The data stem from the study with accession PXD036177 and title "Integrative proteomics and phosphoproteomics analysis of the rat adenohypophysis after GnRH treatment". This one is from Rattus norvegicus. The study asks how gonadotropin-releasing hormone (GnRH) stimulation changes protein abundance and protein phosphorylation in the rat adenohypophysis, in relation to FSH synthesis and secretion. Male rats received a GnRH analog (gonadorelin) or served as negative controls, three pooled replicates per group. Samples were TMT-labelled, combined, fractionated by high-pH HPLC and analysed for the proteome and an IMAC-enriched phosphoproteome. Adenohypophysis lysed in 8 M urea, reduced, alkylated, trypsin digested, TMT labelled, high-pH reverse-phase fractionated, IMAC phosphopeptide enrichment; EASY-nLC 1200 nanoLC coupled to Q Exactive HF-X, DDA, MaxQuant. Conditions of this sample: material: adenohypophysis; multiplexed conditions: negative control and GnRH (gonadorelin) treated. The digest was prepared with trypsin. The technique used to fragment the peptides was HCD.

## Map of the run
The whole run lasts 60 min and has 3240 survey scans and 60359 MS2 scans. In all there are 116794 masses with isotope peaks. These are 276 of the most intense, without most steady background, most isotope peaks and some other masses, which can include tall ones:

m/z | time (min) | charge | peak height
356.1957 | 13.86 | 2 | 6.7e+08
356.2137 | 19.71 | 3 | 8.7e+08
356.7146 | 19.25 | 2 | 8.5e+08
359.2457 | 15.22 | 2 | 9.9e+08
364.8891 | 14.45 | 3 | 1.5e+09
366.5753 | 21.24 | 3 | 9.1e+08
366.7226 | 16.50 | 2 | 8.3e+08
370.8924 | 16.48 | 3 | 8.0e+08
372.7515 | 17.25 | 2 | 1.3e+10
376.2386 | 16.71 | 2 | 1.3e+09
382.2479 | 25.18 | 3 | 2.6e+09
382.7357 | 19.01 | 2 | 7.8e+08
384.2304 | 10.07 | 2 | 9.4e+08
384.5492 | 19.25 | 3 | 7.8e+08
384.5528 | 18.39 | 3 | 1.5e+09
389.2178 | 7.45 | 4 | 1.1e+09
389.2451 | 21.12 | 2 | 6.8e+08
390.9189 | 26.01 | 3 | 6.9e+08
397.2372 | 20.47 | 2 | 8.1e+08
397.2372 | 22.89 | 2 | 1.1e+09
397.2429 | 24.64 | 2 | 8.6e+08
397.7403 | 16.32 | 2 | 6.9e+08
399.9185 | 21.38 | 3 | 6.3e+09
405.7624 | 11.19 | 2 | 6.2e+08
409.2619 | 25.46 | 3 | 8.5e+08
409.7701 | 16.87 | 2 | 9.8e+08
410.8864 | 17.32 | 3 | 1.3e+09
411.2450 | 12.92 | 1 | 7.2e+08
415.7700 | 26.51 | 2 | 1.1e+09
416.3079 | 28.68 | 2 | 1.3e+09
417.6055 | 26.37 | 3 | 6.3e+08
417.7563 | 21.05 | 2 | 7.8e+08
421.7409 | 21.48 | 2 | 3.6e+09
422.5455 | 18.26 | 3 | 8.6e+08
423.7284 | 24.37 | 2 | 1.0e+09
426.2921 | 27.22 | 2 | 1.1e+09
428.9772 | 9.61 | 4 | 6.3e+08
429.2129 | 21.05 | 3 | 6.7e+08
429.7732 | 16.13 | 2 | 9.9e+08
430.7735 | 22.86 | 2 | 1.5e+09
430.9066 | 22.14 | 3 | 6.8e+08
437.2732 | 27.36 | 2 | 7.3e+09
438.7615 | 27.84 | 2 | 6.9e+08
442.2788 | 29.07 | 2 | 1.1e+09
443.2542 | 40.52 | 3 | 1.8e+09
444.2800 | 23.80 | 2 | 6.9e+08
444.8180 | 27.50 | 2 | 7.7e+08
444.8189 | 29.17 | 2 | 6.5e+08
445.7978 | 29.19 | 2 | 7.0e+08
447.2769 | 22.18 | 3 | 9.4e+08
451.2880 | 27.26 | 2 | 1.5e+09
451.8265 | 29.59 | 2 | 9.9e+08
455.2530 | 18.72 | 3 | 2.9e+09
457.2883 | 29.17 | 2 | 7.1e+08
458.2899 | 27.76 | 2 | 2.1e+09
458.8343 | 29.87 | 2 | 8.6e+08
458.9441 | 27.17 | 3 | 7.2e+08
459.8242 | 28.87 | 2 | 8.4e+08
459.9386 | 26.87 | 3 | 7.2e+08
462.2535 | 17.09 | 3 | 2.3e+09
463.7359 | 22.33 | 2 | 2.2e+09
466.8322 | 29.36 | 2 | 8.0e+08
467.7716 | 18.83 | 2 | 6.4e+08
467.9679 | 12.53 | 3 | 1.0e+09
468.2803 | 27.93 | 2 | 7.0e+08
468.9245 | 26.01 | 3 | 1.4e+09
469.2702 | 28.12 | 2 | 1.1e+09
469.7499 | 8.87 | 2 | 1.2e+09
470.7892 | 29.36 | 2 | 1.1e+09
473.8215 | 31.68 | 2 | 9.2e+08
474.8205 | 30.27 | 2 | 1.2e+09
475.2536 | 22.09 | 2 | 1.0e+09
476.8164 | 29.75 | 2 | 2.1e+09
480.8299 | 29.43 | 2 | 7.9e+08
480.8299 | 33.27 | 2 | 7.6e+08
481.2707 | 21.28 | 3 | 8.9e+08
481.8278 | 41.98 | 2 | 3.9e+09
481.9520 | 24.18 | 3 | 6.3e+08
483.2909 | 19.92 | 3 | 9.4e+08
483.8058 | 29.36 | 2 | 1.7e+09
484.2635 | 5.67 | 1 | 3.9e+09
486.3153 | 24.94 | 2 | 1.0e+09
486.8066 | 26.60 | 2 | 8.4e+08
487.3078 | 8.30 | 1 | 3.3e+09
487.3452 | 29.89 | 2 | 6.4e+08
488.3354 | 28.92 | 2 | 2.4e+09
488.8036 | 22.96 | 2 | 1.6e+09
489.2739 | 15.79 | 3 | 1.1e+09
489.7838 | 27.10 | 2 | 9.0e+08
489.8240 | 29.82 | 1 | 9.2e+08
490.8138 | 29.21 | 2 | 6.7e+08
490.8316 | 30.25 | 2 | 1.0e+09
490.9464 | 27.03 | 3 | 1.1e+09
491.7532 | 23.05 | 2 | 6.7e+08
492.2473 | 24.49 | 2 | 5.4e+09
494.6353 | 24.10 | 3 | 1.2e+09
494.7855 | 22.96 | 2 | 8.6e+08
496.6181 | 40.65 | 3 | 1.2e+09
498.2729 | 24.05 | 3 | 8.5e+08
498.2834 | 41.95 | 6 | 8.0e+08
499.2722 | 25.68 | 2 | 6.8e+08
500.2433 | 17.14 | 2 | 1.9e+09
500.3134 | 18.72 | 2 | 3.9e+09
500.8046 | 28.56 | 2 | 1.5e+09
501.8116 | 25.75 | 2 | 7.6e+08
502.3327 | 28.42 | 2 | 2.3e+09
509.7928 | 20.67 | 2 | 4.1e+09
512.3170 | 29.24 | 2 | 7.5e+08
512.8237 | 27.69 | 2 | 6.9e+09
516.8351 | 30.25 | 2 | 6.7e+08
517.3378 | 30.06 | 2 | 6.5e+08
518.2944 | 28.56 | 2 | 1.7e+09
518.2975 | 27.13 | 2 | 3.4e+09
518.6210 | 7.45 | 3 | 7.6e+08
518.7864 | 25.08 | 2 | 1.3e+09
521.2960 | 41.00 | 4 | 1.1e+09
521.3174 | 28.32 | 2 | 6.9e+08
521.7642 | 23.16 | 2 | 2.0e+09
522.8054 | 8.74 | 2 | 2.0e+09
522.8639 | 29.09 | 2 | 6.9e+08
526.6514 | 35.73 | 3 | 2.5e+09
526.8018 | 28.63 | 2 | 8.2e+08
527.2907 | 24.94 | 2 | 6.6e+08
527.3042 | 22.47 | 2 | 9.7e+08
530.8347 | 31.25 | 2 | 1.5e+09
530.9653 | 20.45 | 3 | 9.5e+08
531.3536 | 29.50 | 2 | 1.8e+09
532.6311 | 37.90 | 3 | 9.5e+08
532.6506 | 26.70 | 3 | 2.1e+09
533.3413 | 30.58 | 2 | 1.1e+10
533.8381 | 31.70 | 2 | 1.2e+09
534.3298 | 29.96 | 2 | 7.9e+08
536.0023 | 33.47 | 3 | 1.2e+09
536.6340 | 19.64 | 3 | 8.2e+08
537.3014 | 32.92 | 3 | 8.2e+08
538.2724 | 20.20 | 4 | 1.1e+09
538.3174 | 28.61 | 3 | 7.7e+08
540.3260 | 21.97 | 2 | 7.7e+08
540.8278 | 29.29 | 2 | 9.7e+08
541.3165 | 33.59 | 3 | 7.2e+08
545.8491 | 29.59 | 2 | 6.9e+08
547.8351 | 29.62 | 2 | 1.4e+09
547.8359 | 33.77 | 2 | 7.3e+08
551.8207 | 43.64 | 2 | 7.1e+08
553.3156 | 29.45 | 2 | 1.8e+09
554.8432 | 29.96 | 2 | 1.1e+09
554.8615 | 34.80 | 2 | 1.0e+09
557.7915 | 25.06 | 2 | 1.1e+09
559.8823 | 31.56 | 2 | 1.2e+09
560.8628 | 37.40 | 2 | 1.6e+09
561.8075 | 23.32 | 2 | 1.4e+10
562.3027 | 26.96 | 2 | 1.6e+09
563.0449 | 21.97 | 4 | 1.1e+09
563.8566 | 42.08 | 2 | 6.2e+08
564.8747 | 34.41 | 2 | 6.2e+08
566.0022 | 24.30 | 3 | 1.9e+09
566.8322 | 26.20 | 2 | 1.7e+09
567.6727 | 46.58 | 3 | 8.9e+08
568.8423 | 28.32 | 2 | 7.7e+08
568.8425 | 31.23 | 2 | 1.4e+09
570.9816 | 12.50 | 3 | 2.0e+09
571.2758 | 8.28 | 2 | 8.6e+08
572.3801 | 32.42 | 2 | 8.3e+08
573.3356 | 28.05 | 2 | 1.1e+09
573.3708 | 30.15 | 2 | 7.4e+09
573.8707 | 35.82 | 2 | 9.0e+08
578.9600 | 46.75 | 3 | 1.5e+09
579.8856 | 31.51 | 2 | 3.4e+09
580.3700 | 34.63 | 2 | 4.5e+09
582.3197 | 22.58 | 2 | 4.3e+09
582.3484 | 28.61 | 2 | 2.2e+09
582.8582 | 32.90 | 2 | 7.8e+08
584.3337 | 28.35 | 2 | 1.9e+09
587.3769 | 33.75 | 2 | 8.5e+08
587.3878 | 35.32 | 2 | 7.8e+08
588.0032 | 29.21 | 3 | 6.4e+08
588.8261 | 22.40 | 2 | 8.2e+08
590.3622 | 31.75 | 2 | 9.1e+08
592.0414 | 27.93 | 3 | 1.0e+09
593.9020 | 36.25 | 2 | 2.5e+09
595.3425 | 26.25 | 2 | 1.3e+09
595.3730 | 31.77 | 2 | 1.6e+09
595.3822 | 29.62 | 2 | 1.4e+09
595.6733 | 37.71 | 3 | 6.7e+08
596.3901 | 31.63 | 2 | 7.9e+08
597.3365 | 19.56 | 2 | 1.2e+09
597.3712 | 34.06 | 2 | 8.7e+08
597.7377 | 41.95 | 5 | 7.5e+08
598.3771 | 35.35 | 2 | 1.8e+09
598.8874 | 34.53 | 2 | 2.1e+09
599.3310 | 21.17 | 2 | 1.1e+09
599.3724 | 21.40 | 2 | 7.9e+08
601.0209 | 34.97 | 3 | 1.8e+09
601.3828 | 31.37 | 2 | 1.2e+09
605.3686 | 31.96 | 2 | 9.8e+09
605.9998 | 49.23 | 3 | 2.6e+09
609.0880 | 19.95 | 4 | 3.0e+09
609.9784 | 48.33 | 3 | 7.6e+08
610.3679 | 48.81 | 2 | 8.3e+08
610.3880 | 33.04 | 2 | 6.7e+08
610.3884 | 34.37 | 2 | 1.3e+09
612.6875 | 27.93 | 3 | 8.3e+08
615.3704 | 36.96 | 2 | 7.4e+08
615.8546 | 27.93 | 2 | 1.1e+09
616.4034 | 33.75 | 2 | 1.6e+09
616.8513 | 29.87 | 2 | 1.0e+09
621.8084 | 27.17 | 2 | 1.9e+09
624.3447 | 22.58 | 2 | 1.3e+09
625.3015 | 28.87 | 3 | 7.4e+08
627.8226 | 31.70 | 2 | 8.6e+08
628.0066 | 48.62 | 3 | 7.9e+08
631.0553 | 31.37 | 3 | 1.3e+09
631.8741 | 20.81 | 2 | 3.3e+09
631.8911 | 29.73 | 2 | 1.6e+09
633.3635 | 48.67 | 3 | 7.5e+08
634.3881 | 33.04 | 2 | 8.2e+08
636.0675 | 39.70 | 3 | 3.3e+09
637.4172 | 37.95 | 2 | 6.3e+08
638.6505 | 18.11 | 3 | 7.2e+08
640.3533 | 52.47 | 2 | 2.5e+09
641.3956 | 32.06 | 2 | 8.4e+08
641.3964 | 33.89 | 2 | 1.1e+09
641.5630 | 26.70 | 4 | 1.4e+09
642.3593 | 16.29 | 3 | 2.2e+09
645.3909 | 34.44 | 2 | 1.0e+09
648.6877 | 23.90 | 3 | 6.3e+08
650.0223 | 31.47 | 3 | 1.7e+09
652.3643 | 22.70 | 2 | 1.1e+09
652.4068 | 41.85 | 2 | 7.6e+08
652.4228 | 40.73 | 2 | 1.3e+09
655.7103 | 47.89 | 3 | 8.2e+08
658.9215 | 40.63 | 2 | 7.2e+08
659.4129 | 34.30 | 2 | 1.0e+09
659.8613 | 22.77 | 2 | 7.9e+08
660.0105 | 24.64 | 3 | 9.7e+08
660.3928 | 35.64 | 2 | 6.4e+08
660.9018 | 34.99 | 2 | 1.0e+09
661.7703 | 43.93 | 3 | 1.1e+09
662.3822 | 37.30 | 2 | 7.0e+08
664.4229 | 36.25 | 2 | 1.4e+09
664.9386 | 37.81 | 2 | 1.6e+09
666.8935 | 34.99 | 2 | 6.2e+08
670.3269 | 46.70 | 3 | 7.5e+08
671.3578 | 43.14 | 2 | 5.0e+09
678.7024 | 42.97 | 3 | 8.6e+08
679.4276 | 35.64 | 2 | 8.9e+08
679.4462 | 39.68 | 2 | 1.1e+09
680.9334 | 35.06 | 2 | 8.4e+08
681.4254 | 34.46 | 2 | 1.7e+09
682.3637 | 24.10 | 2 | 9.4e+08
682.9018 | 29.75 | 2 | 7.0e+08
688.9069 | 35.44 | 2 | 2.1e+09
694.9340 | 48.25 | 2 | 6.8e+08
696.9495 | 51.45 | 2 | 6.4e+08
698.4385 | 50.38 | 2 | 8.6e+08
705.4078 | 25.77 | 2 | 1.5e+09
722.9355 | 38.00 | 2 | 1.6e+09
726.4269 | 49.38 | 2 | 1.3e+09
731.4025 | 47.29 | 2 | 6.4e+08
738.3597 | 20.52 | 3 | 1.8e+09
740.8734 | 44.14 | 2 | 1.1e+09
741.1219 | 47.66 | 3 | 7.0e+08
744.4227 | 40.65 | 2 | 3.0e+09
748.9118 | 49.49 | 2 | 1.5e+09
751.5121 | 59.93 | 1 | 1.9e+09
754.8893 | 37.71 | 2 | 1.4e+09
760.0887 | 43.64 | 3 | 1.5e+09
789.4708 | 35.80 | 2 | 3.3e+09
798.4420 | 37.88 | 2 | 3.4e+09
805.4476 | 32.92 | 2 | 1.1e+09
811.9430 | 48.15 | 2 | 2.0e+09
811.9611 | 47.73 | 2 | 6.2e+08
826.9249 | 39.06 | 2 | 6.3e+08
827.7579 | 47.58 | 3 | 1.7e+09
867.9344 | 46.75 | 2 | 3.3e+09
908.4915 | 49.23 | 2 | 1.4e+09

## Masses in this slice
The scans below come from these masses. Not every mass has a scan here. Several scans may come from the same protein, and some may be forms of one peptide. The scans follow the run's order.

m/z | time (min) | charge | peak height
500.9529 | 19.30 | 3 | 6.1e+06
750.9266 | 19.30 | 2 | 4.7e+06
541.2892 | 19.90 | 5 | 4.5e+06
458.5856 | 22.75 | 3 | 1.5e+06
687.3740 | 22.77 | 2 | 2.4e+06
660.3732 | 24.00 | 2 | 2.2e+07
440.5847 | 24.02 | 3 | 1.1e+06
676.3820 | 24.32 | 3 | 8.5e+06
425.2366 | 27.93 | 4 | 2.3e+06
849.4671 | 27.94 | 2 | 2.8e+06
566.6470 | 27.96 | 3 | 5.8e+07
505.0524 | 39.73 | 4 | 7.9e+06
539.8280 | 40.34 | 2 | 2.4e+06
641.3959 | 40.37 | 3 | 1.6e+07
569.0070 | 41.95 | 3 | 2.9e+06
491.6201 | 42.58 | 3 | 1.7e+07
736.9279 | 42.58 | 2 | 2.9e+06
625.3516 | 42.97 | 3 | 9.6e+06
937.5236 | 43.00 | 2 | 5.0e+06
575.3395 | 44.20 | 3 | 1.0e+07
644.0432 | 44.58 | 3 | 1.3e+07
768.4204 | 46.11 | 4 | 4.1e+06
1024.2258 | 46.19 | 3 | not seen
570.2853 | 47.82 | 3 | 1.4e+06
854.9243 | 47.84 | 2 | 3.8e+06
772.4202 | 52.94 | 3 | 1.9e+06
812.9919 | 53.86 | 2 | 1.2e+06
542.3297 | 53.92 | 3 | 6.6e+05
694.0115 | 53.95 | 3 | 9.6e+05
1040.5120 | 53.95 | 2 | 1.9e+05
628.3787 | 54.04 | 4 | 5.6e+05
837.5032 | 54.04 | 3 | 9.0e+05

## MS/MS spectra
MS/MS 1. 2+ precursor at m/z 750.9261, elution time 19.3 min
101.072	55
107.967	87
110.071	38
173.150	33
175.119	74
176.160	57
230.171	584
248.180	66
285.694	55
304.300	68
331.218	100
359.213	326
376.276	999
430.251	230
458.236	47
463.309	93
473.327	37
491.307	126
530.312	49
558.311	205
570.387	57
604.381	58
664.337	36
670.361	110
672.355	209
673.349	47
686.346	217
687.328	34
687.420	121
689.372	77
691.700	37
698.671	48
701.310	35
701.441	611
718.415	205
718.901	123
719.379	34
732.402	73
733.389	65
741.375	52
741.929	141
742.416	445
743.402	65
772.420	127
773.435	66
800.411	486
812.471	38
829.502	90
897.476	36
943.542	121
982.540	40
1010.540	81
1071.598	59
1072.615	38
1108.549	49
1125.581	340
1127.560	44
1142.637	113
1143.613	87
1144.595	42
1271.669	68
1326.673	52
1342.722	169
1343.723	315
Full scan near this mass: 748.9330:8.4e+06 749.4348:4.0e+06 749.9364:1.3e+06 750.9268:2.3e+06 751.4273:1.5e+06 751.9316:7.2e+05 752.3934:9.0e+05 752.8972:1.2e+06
Potential peptides:
- (tmt)-EAQNQPIDK(tmt) (0.99)
Peaks accounted for: 101.07 = imm Q | 230.17 = intact tag | 331.22 = a1 | 359.21 = b1 | 376.28 = y1 | 430.25 = b2 | 491.31 = y2 | 530.31 = a3 | 558.31 = b3 | 604.38 = y3 | 672.36 = b4 | 701.44 = y4 | 741.93 = precursor-H2O^2+ | 742.42 = precursor-NH3^2+ | 772.42 = a5 | 800.41 = b5 | 812.47 = y5-NH3 | 829.50 = y5 | 897.48 = b6 | 943.54 = y6 | 1010.54 = b7 | 1071.60 = y7 | 1108.55 = b8-NH3 | 1125.58 = b8 | 1142.64 = y8

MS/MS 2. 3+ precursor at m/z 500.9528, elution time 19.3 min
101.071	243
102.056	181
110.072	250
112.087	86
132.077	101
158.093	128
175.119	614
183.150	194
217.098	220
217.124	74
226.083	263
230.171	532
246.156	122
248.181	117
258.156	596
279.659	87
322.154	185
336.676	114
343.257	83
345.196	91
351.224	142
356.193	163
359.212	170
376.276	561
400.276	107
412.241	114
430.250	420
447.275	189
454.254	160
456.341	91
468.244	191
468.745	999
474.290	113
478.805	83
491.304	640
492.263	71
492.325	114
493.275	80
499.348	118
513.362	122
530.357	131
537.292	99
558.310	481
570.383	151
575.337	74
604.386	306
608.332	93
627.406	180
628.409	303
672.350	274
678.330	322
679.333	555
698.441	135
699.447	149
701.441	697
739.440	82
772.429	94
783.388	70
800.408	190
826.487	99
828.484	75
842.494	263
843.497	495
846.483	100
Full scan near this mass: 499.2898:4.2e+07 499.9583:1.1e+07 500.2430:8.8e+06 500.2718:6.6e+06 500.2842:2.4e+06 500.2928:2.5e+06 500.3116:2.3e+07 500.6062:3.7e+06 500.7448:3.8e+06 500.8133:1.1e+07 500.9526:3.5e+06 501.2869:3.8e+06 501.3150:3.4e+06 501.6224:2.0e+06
The same neutral mass as scan 1, at another charge and at about the same time. The peaks in common include that scan's b2, b3, b4, b5, y1, y2, y3 and y4.
Potential peptides:
- (tmt)-EAQNQPIDK(tmt) (0.99)
Peaks accounted for: 101.07 = imm Q | 102.06 = imm E | 230.17 = intact tag | 246.16 = y2^2+ | 351.22 = y4^2+ | 359.21 = b1 | 376.28 = y1 | 412.24 = b2-H2O | 430.25 = b2 | 491.30 = y2 | 558.31 = b3 | 604.39 = y3 | 672.35 = b4 | 701.44 = y4 | 783.39 = b5-NH3 | 800.41 = b5

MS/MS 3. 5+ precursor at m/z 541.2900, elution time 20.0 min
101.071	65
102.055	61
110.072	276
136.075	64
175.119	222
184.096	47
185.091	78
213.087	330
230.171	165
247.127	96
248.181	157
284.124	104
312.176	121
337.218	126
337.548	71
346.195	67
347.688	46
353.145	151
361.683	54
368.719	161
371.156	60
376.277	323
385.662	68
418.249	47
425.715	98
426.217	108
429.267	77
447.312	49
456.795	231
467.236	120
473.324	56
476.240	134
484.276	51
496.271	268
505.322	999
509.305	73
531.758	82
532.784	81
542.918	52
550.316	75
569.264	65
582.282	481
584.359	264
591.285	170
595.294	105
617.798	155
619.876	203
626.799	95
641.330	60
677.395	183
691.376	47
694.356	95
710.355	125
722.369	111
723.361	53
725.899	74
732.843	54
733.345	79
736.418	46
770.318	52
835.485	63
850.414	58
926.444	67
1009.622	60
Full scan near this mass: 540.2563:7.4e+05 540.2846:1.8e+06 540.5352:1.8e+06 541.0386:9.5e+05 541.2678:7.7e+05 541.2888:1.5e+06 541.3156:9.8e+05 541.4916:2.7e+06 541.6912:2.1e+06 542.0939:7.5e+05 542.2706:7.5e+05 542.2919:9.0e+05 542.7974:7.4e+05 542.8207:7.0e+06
Potential peptides:
- (tmt)-EHPEQTETAPDASAPPSVRPK(tmt) (0.99)
Peaks accounted for: 101.07 = imm Q | 102.06 = imm E | 110.07 = imm H | 185.09 = internal PS | 213.09 = internal PD | 230.17 = intact tag | 284.12 = internal APD | 337.22 = y7^3+ | 361.68 = b4^2+ | 371.16 = internal PDAS | 376.28 = y1 | 425.72 = b5^2+ | 456.80 = y6^2+ | 467.24 = b6-H2O^2+ | 473.32 = y2 | 476.24 = b6^2+ | 484.28 = y12^3+ | 496.27 = b2 | 505.32 = y7^2+ | 531.76 = b7-H2O^2+ | 582.28 = b8-H2O^2+ | 584.36 = y9^2+ | 591.29 = b8^2+ | 617.80 = b9-H2O^2+ | 619.88 = y10^2+ | 626.80 = b9^2+ | 677.40 = y11^2+ | 722.37 = b4 | 732.84 = b11^2+ | 733.35 = b11^2+ M+1 | 850.41 = b5 | 1009.62 = y7

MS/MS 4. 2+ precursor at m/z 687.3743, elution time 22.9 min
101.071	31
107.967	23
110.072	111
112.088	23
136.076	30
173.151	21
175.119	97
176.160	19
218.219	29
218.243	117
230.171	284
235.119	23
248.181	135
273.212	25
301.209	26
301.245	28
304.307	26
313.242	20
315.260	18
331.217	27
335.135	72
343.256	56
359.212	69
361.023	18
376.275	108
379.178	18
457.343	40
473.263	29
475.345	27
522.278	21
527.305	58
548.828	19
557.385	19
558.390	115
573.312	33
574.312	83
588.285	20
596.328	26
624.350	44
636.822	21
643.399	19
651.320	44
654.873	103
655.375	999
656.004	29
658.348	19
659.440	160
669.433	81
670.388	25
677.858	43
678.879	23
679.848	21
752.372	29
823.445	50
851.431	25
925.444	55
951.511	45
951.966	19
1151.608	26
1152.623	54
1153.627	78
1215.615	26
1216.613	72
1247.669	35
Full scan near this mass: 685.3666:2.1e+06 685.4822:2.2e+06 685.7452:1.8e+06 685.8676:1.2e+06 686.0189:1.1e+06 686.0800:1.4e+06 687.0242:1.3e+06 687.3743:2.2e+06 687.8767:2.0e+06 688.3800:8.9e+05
Potential peptides:
- (tmt)-EYETVM(ox)K(tmt) (0.90)
Peaks accounted for: 136.08 = imm Y | 230.17 = intact tag | 331.22 = a1 | 359.21 = b1 | 376.28 = y1 | 522.28 = b2 | 651.32 = b3 | 655.38 = precursor-CH4SO^2+ | 752.37 = b4 | 823.45 = a5 | 851.43 = b5

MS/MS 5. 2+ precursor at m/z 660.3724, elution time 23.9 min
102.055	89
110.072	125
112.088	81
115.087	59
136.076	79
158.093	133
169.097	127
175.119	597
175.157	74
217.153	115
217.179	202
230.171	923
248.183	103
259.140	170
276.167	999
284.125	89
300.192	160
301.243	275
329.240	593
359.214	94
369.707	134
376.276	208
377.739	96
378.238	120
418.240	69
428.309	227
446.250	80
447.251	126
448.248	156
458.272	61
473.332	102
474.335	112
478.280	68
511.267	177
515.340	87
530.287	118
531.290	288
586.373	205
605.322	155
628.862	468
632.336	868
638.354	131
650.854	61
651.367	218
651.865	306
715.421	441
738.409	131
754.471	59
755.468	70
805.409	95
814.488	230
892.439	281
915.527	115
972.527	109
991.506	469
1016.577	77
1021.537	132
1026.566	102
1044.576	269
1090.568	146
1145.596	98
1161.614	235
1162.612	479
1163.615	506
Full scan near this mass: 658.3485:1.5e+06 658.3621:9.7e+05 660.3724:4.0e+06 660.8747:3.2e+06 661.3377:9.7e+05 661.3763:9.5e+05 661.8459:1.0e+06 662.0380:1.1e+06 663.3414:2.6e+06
Potential peptides:
- (tmt)-VVSAEVTETR (0.99)
Peaks accounted for: 102.06 = imm E | 112.09 = imm R-NH3 | 158.09 = y1-NH3 | 175.12 = y1 | 230.17 = intact tag | 259.14 = y2-NH3 | 276.17 = y2 | 301.24 = a1 | 329.24 = b1 | 428.31 = b2 | 515.34 = b3 | 586.37 = b4 | 605.32 = y5 | 651.37 = precursor-H2O^2+ | 651.87 = precursor-NH3^2+ | 715.42 = b5 | 805.41 = y7 | 814.49 = b6 | 892.44 = y8 | 915.53 = b7 | 991.51 = y9 | 1016.58 = a8 | 1026.57 = b8-H2O | 1044.58 = b8

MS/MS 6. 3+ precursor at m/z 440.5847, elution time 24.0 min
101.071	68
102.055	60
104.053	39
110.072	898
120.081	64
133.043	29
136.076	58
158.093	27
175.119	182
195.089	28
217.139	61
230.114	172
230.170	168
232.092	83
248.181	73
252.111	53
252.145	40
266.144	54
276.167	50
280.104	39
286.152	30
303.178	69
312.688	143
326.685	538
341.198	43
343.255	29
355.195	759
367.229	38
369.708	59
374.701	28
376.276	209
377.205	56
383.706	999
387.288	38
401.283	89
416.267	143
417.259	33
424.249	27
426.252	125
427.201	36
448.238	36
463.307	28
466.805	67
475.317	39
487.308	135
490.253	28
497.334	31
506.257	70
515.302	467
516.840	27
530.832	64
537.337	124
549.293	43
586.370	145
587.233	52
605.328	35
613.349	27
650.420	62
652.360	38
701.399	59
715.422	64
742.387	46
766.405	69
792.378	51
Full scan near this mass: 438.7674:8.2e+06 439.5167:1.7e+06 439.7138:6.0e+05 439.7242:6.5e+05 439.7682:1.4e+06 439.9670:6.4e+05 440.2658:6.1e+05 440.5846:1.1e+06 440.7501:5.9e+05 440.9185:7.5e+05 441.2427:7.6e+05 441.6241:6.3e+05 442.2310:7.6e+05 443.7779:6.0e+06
The same neutral mass as scan 5, in a different charge state and at about the same time. The peaks in common include that scan's b4, b5, y1, y2 and y5.
Potential peptides:
- (tmt)-VVSAEVTETR (0.90)
Peaks accounted for: 102.06 = imm E | 158.09 = y1-NH3 | 175.12 = y1 | 230.17 = intact tag | 276.17 = y2 | 497.33 = b3-H2O | 506.26 = y4 | 586.37 = b4 | 605.33 = y5 | 715.42 = b5

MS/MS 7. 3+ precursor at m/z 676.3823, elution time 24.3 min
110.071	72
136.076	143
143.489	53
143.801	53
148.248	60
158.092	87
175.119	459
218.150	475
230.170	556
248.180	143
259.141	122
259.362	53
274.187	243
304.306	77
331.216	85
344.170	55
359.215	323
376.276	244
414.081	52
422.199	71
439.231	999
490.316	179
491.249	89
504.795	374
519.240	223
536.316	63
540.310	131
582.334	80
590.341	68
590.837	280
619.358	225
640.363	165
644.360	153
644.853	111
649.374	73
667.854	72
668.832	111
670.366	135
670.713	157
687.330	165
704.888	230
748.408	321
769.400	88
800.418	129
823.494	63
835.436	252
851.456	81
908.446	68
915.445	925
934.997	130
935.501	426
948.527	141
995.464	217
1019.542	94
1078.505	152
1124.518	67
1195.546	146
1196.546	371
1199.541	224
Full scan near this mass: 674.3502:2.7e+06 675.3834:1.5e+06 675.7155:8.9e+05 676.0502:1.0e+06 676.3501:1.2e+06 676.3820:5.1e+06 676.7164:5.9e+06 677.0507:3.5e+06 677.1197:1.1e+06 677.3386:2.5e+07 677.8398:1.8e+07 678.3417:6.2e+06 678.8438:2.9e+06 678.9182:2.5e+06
Potential peptides:
- (tmt)-EK(tmt)YEATVEENK(tmt) (0.99)
Peaks accounted for: 136.08 = imm Y | 230.17 = intact tag | 331.22 = a1 | 359.22 = b1 | 376.28 = y1 | 490.32 = y2 | 504.80 = b4^2+ | 540.31 = b5^2+ | 590.84 = b6^2+ | 619.36 = y3 | 640.36 = b7^2+ | 670.37 = precursor-H2O^3+ | 670.71 = precursor-NH3^3+ | 704.89 = b8^2+ | 748.41 = y4 | 769.40 = b9^2+ | 948.53 = y6 | 1019.54 = y7
Further peaks fit a co-eluting peptide: (tmt)-EC(cam)PAIDYTR, charge 2, m/z 677.34; its peaks: 175.12 = y1 | 439.23 = y3 | 519.24 = b2 | 687.33 = b4 | 800.42 = b5 | 915.45 = b6 | 995.46 = y8 | 1078.51 = b7

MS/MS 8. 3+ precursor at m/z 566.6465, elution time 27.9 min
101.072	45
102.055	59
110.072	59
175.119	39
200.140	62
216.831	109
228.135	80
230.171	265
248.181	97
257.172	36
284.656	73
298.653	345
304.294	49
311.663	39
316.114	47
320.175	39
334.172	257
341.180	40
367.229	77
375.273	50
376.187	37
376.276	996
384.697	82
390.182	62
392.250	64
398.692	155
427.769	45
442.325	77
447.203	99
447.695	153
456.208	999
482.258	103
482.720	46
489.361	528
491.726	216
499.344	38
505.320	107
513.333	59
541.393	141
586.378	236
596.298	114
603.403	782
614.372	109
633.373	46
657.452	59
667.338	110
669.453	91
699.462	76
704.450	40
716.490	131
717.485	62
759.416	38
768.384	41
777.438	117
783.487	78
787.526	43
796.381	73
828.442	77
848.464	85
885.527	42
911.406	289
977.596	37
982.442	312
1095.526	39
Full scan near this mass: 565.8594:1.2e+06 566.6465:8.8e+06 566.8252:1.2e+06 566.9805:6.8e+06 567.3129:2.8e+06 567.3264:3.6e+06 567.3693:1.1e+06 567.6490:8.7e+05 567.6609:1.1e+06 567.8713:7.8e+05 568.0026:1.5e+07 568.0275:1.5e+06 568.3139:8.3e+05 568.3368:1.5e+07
Potential peptides:
- (tmt)-HDNAEDALNLK(tmt) (0.99)
Peaks accounted for: 102.06 = imm E | 110.07 = imm H | 200.14 = internal LN-CO | 228.14 = internal LN | 230.17 = intact tag | 298.65 = b3^2+ | 316.11 = internal AED | 334.17 = b4^2+ | 367.23 = b1 | 376.28 = y1 | 390.18 = b5-NH3^2+ | 398.69 = b5^2+ | 447.20 = b6-H2O^2+ | 447.70 = b6-NH3^2+ | 456.21 = b6^2+ | 482.26 = b2 | 482.72 = b7-H2O^2+ | 489.36 = y2 | 491.73 = b7^2+ | 586.38 = y3-NH3 | 596.30 = b3 | 603.40 = y3 | 667.34 = b4 | 699.46 = y4-NH3 | 716.49 = y4 | 768.38 = a5 | 787.53 = y5 | 796.38 = b5 | 885.53 = y6-NH3 | 911.41 = b6 | 982.44 = b7 | 1095.53 = b8

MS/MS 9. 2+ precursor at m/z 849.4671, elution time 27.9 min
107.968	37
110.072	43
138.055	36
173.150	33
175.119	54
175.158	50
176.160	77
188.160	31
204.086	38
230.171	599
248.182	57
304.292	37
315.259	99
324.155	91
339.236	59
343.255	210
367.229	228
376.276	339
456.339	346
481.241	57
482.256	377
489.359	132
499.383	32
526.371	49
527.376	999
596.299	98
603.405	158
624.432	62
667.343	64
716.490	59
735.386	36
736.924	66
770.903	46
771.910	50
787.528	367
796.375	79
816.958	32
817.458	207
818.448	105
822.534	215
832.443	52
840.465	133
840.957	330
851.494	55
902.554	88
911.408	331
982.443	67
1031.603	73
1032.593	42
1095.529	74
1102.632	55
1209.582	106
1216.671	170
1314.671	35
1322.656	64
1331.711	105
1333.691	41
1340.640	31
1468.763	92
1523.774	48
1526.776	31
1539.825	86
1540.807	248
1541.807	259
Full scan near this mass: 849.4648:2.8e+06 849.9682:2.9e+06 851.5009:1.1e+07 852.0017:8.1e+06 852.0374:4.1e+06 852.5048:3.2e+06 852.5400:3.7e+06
Same neutral mass as scan 8, at another charge and at about the same time. The peaks in common include that scan's b6, b7, b8, y1, y2, y3, y4 and y5.
Potential peptides:
- (tmt)-HDNAEDALNLK(tmt) (0.99)
Peaks accounted for: 110.07 = imm H | 230.17 = intact tag | 339.24 = a1 | 367.23 = b1 | 376.28 = y1 | 482.26 = b2 | 489.36 = y2 | 596.30 = b3 | 603.41 = y3 | 667.34 = b4 | 716.49 = y4 | 787.53 = y5 | 796.38 = b5 | 840.47 = precursor-H2O^2+ | 840.96 = precursor-NH3^2+ | 902.55 = y6 | 911.41 = b6 | 982.44 = b7 | 1031.60 = y7 | 1095.53 = b8 | 1102.63 = y8 | 1209.58 = b9 | 1216.67 = y9 | 1314.67 = y10-NH3 | 1322.66 = b10 | 1331.71 = y10

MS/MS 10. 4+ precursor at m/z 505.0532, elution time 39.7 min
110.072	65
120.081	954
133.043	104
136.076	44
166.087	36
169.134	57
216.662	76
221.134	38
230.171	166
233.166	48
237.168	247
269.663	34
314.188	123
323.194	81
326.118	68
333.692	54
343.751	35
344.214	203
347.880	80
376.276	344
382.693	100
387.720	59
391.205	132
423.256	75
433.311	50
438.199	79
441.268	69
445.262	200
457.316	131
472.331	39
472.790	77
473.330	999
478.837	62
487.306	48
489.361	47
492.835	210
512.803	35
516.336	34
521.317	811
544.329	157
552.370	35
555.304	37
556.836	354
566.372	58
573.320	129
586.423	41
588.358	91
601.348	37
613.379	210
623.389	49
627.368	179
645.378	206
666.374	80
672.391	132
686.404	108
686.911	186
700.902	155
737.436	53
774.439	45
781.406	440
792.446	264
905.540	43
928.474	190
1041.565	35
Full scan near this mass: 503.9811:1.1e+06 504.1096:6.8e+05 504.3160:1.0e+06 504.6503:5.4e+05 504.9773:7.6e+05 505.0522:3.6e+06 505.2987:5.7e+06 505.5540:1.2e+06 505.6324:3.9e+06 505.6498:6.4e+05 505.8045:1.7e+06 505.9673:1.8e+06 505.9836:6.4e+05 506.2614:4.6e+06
Potential peptides:
- (tmt)-SQVTFLAPVTRPDK(tmt) (0.80)
- (tmt)-SQVTFLAPVTRDPK(tmt) (0.20)
Fragments explained for the first candidate: 120.08 = imm F | 230.17 = intact tag | 347.88 = y7^3+ | 376.28 = y1 | 423.26 = y5^2+ | 445.26 = b2 | 472.79 = y6^2+ | 512.80 = y7-NH3^2+ | 516.34 = a3 | 521.32 = y7^2+ | 544.33 = b3 | 556.84 = y8^2+ | 588.36 = y3 | 613.38 = y9^2+ | 627.37 = b4-H2O | 645.38 = b4 | 686.91 = y10^2+ | 737.44 = y11^2+ | 774.44 = b5-H2O | 792.45 = b5
Further peaks fit a co-eluting peptide: (tmt)-NPPQDFLPK(tmt), charge 3, m/z 505.30; its peaks: 441.27 = b2 | 473.33 = y2 | 666.37 = b4 | 781.41 = b5 | 928.47 = b6 | 1041.57 = b7

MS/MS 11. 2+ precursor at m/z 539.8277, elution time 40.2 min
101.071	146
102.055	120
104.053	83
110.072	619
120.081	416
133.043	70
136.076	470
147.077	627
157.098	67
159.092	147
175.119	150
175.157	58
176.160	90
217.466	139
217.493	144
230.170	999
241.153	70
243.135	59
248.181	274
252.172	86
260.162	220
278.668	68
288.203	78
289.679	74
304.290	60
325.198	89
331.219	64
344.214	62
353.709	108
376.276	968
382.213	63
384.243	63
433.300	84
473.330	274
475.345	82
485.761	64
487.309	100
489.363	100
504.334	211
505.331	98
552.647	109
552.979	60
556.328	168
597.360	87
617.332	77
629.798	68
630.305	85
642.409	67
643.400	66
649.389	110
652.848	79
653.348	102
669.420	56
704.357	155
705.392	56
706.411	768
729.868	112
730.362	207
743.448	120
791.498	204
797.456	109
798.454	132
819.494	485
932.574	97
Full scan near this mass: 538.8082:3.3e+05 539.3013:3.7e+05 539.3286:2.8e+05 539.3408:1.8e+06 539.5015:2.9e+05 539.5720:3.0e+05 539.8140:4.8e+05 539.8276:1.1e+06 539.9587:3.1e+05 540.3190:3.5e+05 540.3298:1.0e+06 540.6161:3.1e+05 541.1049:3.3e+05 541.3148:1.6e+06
Potential peptides:
- (tmt)-GPPPAGLLQ (0.98)
Peaks accounted for: 101.07 = imm Q | 147.08 = y1 | 230.17 = intact tag | 243.14 = y2-NH3 | 260.16 = y2 | 384.24 = b2 | 649.39 = b5 | 706.41 = b6 | 791.50 = a7 | 819.49 = b7 | 932.57 = b8

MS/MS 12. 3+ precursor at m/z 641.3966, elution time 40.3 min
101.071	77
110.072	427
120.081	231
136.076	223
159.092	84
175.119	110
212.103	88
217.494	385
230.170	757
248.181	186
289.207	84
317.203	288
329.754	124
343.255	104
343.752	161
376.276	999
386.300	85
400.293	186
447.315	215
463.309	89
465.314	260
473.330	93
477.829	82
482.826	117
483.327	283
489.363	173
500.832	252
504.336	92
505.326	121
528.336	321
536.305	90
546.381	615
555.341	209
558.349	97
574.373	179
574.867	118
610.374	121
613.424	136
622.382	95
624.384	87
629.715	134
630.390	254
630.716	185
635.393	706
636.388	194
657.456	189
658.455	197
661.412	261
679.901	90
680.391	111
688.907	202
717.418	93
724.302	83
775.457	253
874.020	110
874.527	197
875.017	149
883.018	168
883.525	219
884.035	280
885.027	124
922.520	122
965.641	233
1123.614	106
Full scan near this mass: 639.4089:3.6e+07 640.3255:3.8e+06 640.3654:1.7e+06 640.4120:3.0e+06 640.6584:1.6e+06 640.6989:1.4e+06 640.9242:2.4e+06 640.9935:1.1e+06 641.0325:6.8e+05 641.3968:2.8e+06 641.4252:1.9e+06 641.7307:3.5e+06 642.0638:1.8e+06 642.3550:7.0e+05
Potential peptides: unassigned

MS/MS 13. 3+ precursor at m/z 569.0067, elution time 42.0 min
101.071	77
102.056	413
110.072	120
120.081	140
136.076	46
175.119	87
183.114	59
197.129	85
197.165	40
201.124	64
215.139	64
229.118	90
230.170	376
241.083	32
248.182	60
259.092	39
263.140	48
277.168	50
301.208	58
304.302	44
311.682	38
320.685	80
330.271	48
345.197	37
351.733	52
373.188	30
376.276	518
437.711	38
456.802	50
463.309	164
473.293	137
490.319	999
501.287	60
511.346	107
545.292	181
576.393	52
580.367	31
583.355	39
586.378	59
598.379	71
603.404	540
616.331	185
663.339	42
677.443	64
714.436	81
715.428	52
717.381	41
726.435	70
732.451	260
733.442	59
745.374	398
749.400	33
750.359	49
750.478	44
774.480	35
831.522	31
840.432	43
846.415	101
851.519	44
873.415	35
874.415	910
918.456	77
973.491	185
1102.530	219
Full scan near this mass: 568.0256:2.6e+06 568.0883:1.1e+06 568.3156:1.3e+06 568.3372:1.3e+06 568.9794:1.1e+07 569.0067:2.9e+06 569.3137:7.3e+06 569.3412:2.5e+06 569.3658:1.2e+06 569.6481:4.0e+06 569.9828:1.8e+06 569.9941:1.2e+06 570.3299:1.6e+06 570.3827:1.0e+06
Potential peptides:
- (tmt)-APLSQQTFLNK(tmt) (0.99)
Peaks accounted for: 101.07 = imm Q | 120.08 = imm F | 230.17 = intact tag | 301.21 = b1 | 376.28 = y1 | 473.29 = y2-NH3 | 490.32 = y2 | 511.35 = b3 | 580.37 = b4-H2O | 586.38 = y3-NH3 | 598.38 = b4 | 603.40 = y3 | 726.44 = b5 | 733.44 = y4-NH3 | 750.48 = y4 | 851.52 = y5
Further peaks fit a co-eluting peptide: (tmt)-WEAEEVELNK(tmt), charge 3, m/z 568.98; its peaks: 545.29 = b2 | 616.33 = b3 | 732.45 = y4 | 745.37 = b4 | 874.42 = b5 | 973.49 = b6 | 1102.53 = b7

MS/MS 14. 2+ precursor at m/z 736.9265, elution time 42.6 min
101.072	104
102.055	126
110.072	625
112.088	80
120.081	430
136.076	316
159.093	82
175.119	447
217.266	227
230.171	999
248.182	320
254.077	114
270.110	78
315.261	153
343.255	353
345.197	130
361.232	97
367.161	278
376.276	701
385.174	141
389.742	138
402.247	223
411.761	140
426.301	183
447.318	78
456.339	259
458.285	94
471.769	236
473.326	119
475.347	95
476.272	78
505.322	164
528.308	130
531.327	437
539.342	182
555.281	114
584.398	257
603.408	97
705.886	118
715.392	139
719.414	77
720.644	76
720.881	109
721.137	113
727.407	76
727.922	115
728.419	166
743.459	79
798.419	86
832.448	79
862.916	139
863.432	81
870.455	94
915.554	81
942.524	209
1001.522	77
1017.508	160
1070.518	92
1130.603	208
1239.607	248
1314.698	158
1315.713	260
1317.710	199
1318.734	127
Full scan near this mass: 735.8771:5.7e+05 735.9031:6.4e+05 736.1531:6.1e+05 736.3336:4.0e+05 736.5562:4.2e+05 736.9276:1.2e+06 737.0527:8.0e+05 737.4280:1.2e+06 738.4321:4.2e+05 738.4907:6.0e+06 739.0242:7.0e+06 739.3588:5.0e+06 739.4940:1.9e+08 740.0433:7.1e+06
Potential peptides:
- (tmt)-LLFSHDLVSGR (0.98)
Peaks accounted for: 110.07 = imm H | 112.09 = imm R-NH3 | 120.08 = imm F | 175.12 = y1 | 230.17 = intact tag | 315.26 = a1 | 343.26 = b1 | 456.34 = b2 | 471.77 = b6^2+ | 528.31 = b7^2+ | 531.33 = y5 | 603.41 = b3 | 727.92 = precursor-H2O^2+ | 728.42 = precursor-NH3^2+ | 870.46 = y8 | 942.52 = b6 | 1017.51 = y9 | 1130.60 = y10

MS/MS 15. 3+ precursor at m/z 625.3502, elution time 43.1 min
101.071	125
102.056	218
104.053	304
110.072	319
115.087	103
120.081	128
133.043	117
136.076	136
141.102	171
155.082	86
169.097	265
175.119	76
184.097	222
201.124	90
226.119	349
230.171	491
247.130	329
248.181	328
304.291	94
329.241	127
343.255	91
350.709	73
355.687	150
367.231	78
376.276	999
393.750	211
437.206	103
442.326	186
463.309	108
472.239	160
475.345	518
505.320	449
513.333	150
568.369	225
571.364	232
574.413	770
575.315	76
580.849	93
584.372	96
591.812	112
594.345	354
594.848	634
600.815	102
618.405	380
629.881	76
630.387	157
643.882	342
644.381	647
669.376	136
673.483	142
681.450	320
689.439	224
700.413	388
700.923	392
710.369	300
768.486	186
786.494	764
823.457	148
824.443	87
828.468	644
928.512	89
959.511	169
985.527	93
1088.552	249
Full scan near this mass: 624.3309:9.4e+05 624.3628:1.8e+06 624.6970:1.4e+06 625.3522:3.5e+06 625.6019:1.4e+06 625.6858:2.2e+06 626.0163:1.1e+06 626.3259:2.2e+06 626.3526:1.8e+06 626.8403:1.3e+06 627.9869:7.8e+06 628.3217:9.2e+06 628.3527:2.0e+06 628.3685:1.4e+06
Potential peptides:
- (tmt)-VIEEQMEPALEK(tmt) (0.99)
Peaks accounted for: 101.07 = imm Q | 102.06 = imm E | 104.05 = imm M | 230.17 = intact tag | 329.24 = b1 | 376.28 = y1 | 393.75 = y5^2+ | 442.33 = b2 | 505.32 = y2 | 571.36 = b3 | 618.41 = y3 | 689.44 = y4 | 700.41 = b4 | 768.49 = y5-H2O | 786.49 = y5 | 828.47 = b5 | 959.51 = b6 | 1088.55 = b7

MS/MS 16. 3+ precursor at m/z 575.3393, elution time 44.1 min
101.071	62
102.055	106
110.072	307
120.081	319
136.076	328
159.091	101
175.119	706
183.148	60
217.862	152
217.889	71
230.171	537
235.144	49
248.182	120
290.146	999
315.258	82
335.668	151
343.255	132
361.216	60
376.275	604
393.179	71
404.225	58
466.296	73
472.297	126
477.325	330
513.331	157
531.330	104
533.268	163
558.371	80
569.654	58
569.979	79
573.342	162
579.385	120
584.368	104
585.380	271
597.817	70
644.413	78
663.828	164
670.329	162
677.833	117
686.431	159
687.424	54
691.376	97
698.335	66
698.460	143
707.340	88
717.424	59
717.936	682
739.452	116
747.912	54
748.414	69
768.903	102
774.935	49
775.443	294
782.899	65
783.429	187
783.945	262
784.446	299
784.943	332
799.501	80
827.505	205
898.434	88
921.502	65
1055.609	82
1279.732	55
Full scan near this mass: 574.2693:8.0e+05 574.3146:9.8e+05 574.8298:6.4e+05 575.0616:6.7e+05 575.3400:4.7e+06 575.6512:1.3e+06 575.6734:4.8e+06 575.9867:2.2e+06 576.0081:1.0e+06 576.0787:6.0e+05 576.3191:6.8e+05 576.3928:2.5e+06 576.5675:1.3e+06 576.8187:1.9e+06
Potential peptides:
- (tmt)-ITELLYK(tmt)DDR (0.98)
Peaks accounted for: 102.06 = imm E | 136.08 = imm Y | 175.12 = y1 | 230.17 = intact tag | 290.15 = y2 | 315.26 = a1 | 343.26 = b1 | 569.65 = precursor-NH3^3+ | 573.34 = b3 | 686.43 = b4 | 691.38 = y9^2+ | 717.94 = b8^2+ | 775.44 = b9^2+ | 799.50 = b5

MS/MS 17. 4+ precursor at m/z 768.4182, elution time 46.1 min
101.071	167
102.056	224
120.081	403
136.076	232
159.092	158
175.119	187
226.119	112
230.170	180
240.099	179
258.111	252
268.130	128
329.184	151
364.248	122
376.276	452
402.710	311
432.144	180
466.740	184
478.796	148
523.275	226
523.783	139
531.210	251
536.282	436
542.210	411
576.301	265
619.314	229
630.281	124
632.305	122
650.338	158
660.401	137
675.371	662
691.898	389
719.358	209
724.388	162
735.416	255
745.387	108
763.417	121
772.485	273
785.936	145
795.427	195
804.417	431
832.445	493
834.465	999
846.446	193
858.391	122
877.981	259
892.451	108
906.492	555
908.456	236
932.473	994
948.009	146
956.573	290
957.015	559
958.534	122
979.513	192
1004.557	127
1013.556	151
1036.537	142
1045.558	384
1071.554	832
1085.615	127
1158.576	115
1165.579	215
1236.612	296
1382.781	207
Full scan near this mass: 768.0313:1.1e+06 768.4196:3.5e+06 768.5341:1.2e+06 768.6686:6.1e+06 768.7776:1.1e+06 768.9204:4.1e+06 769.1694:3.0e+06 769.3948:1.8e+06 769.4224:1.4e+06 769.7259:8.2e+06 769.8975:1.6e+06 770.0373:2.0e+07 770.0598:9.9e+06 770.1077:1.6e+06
Potential peptides:
- (tmt)-NMTVEQLLTGSPTSPTVEPEK(tmt)PTR (0.99)
Peaks accounted for: 101.07 = imm Q | 102.06 = imm E | 175.12 = y1 | 230.17 = intact tag | 240.10 = internal EQ-H2O | 258.11 = internal EQ | 478.80 = y6^2+ | 576.30 = b3 | 675.37 = b4 | 691.90 = y10^2+ | 735.42 = y11^2+ | 785.94 = y12^2+ | 804.42 = b5 | 834.47 = y13^2+ | 877.98 = y14^2+ | 906.49 = y15^2+ | 932.47 = b6 | 948.01 = y16-H2O^2+ | 956.57 = y6 | 957.02 = y16^2+ | 1004.56 = y17-H2O^2+ | 1013.56 = y17^2+ | 1045.56 = b7 | 1085.62 = y7 | 1382.78 = y10

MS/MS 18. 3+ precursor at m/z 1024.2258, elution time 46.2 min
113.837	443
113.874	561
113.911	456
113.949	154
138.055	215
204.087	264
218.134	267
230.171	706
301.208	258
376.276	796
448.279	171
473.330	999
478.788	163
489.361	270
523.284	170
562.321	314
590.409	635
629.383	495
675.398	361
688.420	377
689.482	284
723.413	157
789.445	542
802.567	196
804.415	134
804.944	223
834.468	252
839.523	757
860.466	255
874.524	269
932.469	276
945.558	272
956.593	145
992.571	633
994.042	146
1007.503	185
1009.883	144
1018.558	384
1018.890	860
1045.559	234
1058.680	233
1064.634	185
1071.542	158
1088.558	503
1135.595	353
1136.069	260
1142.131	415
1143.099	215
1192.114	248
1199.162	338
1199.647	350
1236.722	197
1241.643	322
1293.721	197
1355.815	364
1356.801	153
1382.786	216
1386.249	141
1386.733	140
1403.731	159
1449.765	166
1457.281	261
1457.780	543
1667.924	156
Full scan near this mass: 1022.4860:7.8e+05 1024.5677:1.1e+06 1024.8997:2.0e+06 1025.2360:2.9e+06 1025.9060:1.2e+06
Same neutral mass as scan 17, at another charge and at about the same time. Recurring here: scan 17's b5, b6, b7, y6^2+, y10 and y13^2+.
Potential peptides:
- (tmt)-NMTVEQLLTGSPTSPTVEPEK(tmt)PTR (0.90)
Peaks accounted for: 230.17 = intact tag | 478.79 = y6^2+ | 804.42 = b5 | 834.47 = y13^2+ | 932.47 = b6 | 1018.56 = precursor-NH3^3+ | 1018.89 = precursor-NH3^3+ M+1 | 1045.56 = b7 | 1382.79 = y10 | 1386.73 = b11-NH3 | 1403.73 = b11 | 1667.92 = y13

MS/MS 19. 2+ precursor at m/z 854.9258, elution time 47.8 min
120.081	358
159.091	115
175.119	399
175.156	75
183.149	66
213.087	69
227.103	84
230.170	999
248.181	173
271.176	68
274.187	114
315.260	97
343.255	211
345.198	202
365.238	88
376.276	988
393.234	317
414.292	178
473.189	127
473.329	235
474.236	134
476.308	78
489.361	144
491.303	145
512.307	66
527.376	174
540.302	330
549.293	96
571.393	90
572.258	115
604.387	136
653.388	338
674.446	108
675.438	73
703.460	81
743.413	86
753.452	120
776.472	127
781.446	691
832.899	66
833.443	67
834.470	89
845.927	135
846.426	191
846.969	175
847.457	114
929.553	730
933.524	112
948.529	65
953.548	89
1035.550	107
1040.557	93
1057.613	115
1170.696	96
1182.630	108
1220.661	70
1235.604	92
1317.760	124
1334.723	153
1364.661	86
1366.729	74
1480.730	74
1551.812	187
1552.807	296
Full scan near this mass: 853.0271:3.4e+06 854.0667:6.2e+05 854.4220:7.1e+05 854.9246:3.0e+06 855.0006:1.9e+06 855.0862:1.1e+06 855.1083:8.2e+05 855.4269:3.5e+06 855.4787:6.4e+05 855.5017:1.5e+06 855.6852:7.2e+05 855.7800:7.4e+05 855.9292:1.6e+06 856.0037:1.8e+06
Potential peptides:
- (tmt)-DETSSSFGSFFLR (0.90)
Peaks accounted for: 120.08 = imm F | 175.12 = y1 | 230.17 = intact tag | 271.18 = y2-NH3 | 345.20 = b1 | 474.24 = b2 | 845.93 = precursor-H2O^2+ | 846.43 = precursor-H2O^2+ M+1 | 1235.60 = y11 | 1364.66 = y12
Further peaks fit a co-eluting peptide: (tmt)-YFLQPEVLDK(tmt), charge 2, m/z 855.50; its peaks: 376.28 = y1 | 491.30 = y2 | 540.30 = b2 | 604.39 = y3 | 653.39 = b3 | 703.46 = y4 | 781.45 = b4 | 929.55 = y6 | 1057.61 = y7 | 1170.70 = y8 | 1317.76 = y9 | 1334.72 = b9

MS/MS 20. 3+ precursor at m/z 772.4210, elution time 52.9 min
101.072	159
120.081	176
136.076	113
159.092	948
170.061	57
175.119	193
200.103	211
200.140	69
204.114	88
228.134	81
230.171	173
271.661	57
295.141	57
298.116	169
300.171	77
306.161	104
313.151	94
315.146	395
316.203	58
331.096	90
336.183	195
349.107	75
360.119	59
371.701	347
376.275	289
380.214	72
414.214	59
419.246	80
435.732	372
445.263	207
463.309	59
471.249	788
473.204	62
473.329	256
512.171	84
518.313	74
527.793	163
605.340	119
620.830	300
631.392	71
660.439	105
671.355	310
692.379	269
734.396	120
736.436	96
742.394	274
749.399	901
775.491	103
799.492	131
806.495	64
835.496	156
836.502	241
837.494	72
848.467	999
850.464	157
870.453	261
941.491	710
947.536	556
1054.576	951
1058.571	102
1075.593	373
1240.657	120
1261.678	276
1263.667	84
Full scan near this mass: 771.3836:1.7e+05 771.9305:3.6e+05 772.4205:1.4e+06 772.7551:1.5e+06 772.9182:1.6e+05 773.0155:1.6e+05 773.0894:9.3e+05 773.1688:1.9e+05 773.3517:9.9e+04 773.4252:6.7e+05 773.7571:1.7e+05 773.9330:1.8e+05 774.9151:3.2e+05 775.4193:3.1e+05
Potential peptides:
- (tmt)-TNPEAQALWQVVGSSVIMR (0.99)
Peaks accounted for: 101.07 = imm Q | 159.09 = imm W | 175.12 = y1 | 200.10 = internal AQ | 200.14 = internal QV-CO | 228.13 = internal QV | 230.17 = intact tag | 300.17 = internal LW | 306.16 = y2 | 315.15 = internal WQ | 414.21 = internal WQV | 419.25 = y3 | 445.26 = b2 | 518.31 = y4 | 605.34 = y5 | 671.36 = b4 | 692.38 = y6 | 742.39 = b5 | 749.40 = y7 | 848.47 = y8 | 870.45 = b6 | 941.49 = b7 | 947.54 = y9 | 1054.58 = b8 | 1058.57 = y10-NH3 | 1075.59 = y10 | 1240.66 = b9 | 1261.68 = y11

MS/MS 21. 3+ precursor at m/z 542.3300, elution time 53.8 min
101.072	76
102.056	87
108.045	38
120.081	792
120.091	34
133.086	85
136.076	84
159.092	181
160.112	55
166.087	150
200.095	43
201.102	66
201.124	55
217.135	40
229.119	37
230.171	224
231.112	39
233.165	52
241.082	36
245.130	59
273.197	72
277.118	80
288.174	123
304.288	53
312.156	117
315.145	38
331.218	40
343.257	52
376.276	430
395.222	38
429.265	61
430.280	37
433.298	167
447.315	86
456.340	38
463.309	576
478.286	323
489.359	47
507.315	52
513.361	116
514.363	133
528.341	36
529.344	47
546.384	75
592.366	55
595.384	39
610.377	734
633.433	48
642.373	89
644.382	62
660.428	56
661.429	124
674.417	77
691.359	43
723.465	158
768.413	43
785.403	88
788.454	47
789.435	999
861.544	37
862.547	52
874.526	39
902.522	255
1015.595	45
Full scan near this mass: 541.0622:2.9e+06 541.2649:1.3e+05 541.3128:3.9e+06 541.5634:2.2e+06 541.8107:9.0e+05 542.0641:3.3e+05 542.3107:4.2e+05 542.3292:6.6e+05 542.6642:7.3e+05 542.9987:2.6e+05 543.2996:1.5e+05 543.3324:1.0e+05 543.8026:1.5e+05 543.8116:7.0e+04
Potential peptides:
- (tmt)-TFPVDILFSK(tmt) (0.99)
Peaks accounted for: 120.08 = imm F | 201.12 = internal DI-CO | 217.14 = internal FP-CO | 229.12 = internal DI | 230.17 = intact tag | 245.13 = internal FP | 312.16 = internal PVD | 331.22 = b1 | 376.28 = y1 | 463.31 = y2 | 478.29 = b2 | 592.37 = y3-H2O | 610.38 = y3 | 723.47 = y4 | 789.44 = b5 | 874.53 = a6 | 902.52 = b6 | 1015.60 = b7

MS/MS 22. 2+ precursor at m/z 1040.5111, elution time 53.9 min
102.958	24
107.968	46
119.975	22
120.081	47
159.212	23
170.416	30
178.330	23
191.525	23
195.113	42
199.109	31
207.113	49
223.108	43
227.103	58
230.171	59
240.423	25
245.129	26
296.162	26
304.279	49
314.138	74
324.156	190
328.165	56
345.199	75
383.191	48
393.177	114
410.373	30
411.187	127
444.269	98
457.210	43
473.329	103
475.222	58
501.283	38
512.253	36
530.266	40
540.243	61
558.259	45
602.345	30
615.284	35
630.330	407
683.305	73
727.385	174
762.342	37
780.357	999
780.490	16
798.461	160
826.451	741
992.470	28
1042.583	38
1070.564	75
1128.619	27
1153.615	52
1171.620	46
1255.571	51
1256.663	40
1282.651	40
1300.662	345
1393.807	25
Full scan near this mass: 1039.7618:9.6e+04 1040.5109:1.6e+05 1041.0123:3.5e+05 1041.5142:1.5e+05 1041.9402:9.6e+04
Potential peptides:
- (tmt)-DVGEPVPFTEPPESFGF (0.99)
Peaks accounted for: 120.08 = imm F | 195.11 = internal PP | 199.11 = internal EP-CO | 223.11 = y2 | 227.10 = internal EP | 230.17 = intact tag | 245.13 = internal PF | 324.16 = internal EPP | 345.20 = b1 | 383.19 = internal VGEP | 411.19 = internal PPES | 444.27 = b2 | 457.21 = y4 | 475.22 = internal PFTE | 501.28 = b3 | 558.26 = internal PPESF | 630.33 = b4 | 683.31 = y6 | 727.39 = b5 | 762.34 = y7-H2O | 780.36 = y7 | 798.46 = a6 | 826.45 = b6 | 1042.58 = a8 | 1070.56 = b8 | 1153.62 = b9-H2O | 1171.62 = b9 | 1282.65 = b10-H2O | 1300.66 = b10

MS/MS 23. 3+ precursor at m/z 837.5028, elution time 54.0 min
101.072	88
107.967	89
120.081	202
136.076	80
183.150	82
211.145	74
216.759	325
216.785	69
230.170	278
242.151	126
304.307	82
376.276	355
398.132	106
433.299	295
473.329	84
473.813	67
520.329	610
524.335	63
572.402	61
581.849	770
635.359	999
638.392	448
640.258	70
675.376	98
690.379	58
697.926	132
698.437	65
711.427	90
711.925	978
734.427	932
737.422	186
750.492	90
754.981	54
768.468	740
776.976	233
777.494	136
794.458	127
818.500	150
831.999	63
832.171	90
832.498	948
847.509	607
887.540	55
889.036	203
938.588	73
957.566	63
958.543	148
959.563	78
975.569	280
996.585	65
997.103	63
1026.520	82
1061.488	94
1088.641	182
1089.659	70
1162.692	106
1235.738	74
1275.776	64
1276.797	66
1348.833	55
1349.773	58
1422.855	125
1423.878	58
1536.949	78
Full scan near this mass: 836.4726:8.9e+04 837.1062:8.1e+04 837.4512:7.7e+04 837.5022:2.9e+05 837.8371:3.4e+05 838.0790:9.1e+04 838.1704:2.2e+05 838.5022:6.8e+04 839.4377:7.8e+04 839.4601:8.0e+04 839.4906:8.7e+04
Potential peptides:
- (tmt)-YK(tmt)PVTDLFLQLVDSGK(tmt) (0.99)
Peaks accounted for: 101.07 = imm Q | 120.08 = imm F | 136.08 = imm Y | 230.17 = intact tag | 242.15 = internal LQ | 376.28 = y1 | 433.30 = y2 | 473.81 = b4^2+ | 520.33 = y3 | 524.34 = b5^2+ | 581.85 = b6^2+ | 635.36 = y4 | 638.39 = b7^2+ | 711.93 = b8^2+ | 734.43 = y5 | 750.49 = b2 | 768.47 = b9^2+ | 832.50 = b10^2+ | 847.51 = y6 | 889.04 = b11^2+ | 957.57 = y7-H2O | 958.54 = y7-NH3 | 975.57 = y7 | 1162.69 = b6 | 1275.78 = b7 | 1422.86 = b8

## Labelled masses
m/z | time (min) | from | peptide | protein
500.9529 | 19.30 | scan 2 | (tmt)-EAQNQPIDK(tmt) | Cstf3
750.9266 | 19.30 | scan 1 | (tmt)-EAQNQPIDK(tmt) | Cstf3
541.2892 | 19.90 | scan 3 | (tmt)-EHPEQTETAPDASAPPSVRPK(tmt) | Ube2o
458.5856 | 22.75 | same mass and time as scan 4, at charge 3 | (tmt)-EYETVM(ox)K(tmt) | Cstf3
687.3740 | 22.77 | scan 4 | (tmt)-EYETVM(ox)K(tmt) | Cstf3
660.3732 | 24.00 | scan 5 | (tmt)-VVSAEVTETR | Sde2
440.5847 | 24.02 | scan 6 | (tmt)-VVSAEVTETR | Sde2
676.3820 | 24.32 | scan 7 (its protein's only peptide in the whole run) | (tmt)-EK(tmt)YEATVEENK(tmt) | Mycbp (rests on one peptide)
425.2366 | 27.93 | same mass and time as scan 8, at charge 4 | (tmt)-HDNAEDALNLK(tmt) | Lrpprc
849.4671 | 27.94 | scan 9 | (tmt)-HDNAEDALNLK(tmt) | Lrpprc
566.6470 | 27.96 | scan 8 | (tmt)-HDNAEDALNLK(tmt) | Lrpprc
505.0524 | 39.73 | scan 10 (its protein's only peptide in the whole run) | (tmt)-SQVTFLAPVTRPDK(tmt) (uncertain) | Fahd2a, if the peptide is right (rests on one peptide)
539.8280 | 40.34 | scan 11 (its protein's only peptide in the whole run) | (tmt)-GPPPAGLLQ | MHC class II antigen (Q5UT95) (or a close relative) (rests on one peptide)
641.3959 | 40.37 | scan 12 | unknown | -
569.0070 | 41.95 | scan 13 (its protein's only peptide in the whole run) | (tmt)-APLSQQTFLNK(tmt) | Ptpn13 (rests on one peptide)
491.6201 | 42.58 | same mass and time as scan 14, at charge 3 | (tmt)-LLFSHDLVSGR | Ube2o
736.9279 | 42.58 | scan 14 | (tmt)-LLFSHDLVSGR | Ube2o
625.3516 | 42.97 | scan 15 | (tmt)-VIEEQMEPALEK(tmt) | Lrpprc
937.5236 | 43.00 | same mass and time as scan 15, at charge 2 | (tmt)-VIEEQMEPALEK(tmt) | Lrpprc
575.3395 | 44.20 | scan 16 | (tmt)-ITELLYK(tmt)DDR | Lrpprc
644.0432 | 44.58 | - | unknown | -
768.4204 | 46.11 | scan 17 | (tmt)-NMTVEQLLTGSPTSPTVEPEK(tmt)PTR | Ube2o
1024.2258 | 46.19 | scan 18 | (tmt)-NMTVEQLLTGSPTSPTVEPEK(tmt)PTR | Ube2o
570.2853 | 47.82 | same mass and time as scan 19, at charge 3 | (tmt)-DETSSSFGSFFLR | Lrpprc
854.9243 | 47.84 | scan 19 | (tmt)-DETSSSFGSFFLR | Lrpprc
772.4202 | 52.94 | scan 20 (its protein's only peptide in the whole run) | (tmt)-TNPEAQALWQVVGSSVIMR | Lgals3bp (rests on one peptide)
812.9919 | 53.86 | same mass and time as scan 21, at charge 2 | (tmt)-TFPVDILFSK(tmt) | Dhx38
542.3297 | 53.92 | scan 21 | (tmt)-TFPVDILFSK(tmt) | Dhx38
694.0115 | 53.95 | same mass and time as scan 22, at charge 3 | (tmt)-DVGEPVPFTEPPESFGF | Lrpprc
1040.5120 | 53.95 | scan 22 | (tmt)-DVGEPVPFTEPPESFGF | Lrpprc
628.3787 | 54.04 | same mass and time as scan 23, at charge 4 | (tmt)-YK(tmt)PVTDLFLQLVDSGK(tmt) | Lrpprc
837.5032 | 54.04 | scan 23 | (tmt)-YK(tmt)PVTDLFLQLVDSGK(tmt) | Lrpprc

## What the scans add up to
- Scans 1, 2 and 4: 2 peptides of Cleavage stimulation factor subunit 3 (Cstf3, F1M4W7). These scans cover residues 41-49 and 222-228 of its 717 residues.
- Scans 3, 14, 17 and 18: 3 peptides of (E3-independent) E2 ubiquitin-conjugating enzyme (Ube2o, A0A8I6A0W6). These scans cover residues 57-67, 826-849 and 1214-1234 of its 1291 residues.
- Scans 8, 9, 15, 16, 19, 22 and 23: 6 peptides of Leucine-rich PPR motif-containing protein, mitochondrial (Lrpprc, Q5SGE0). These scans cover residues 365-377, 559-568, 723-733, 1223-1234, 1249-1264 and 1363-1379 of its 1392 residues.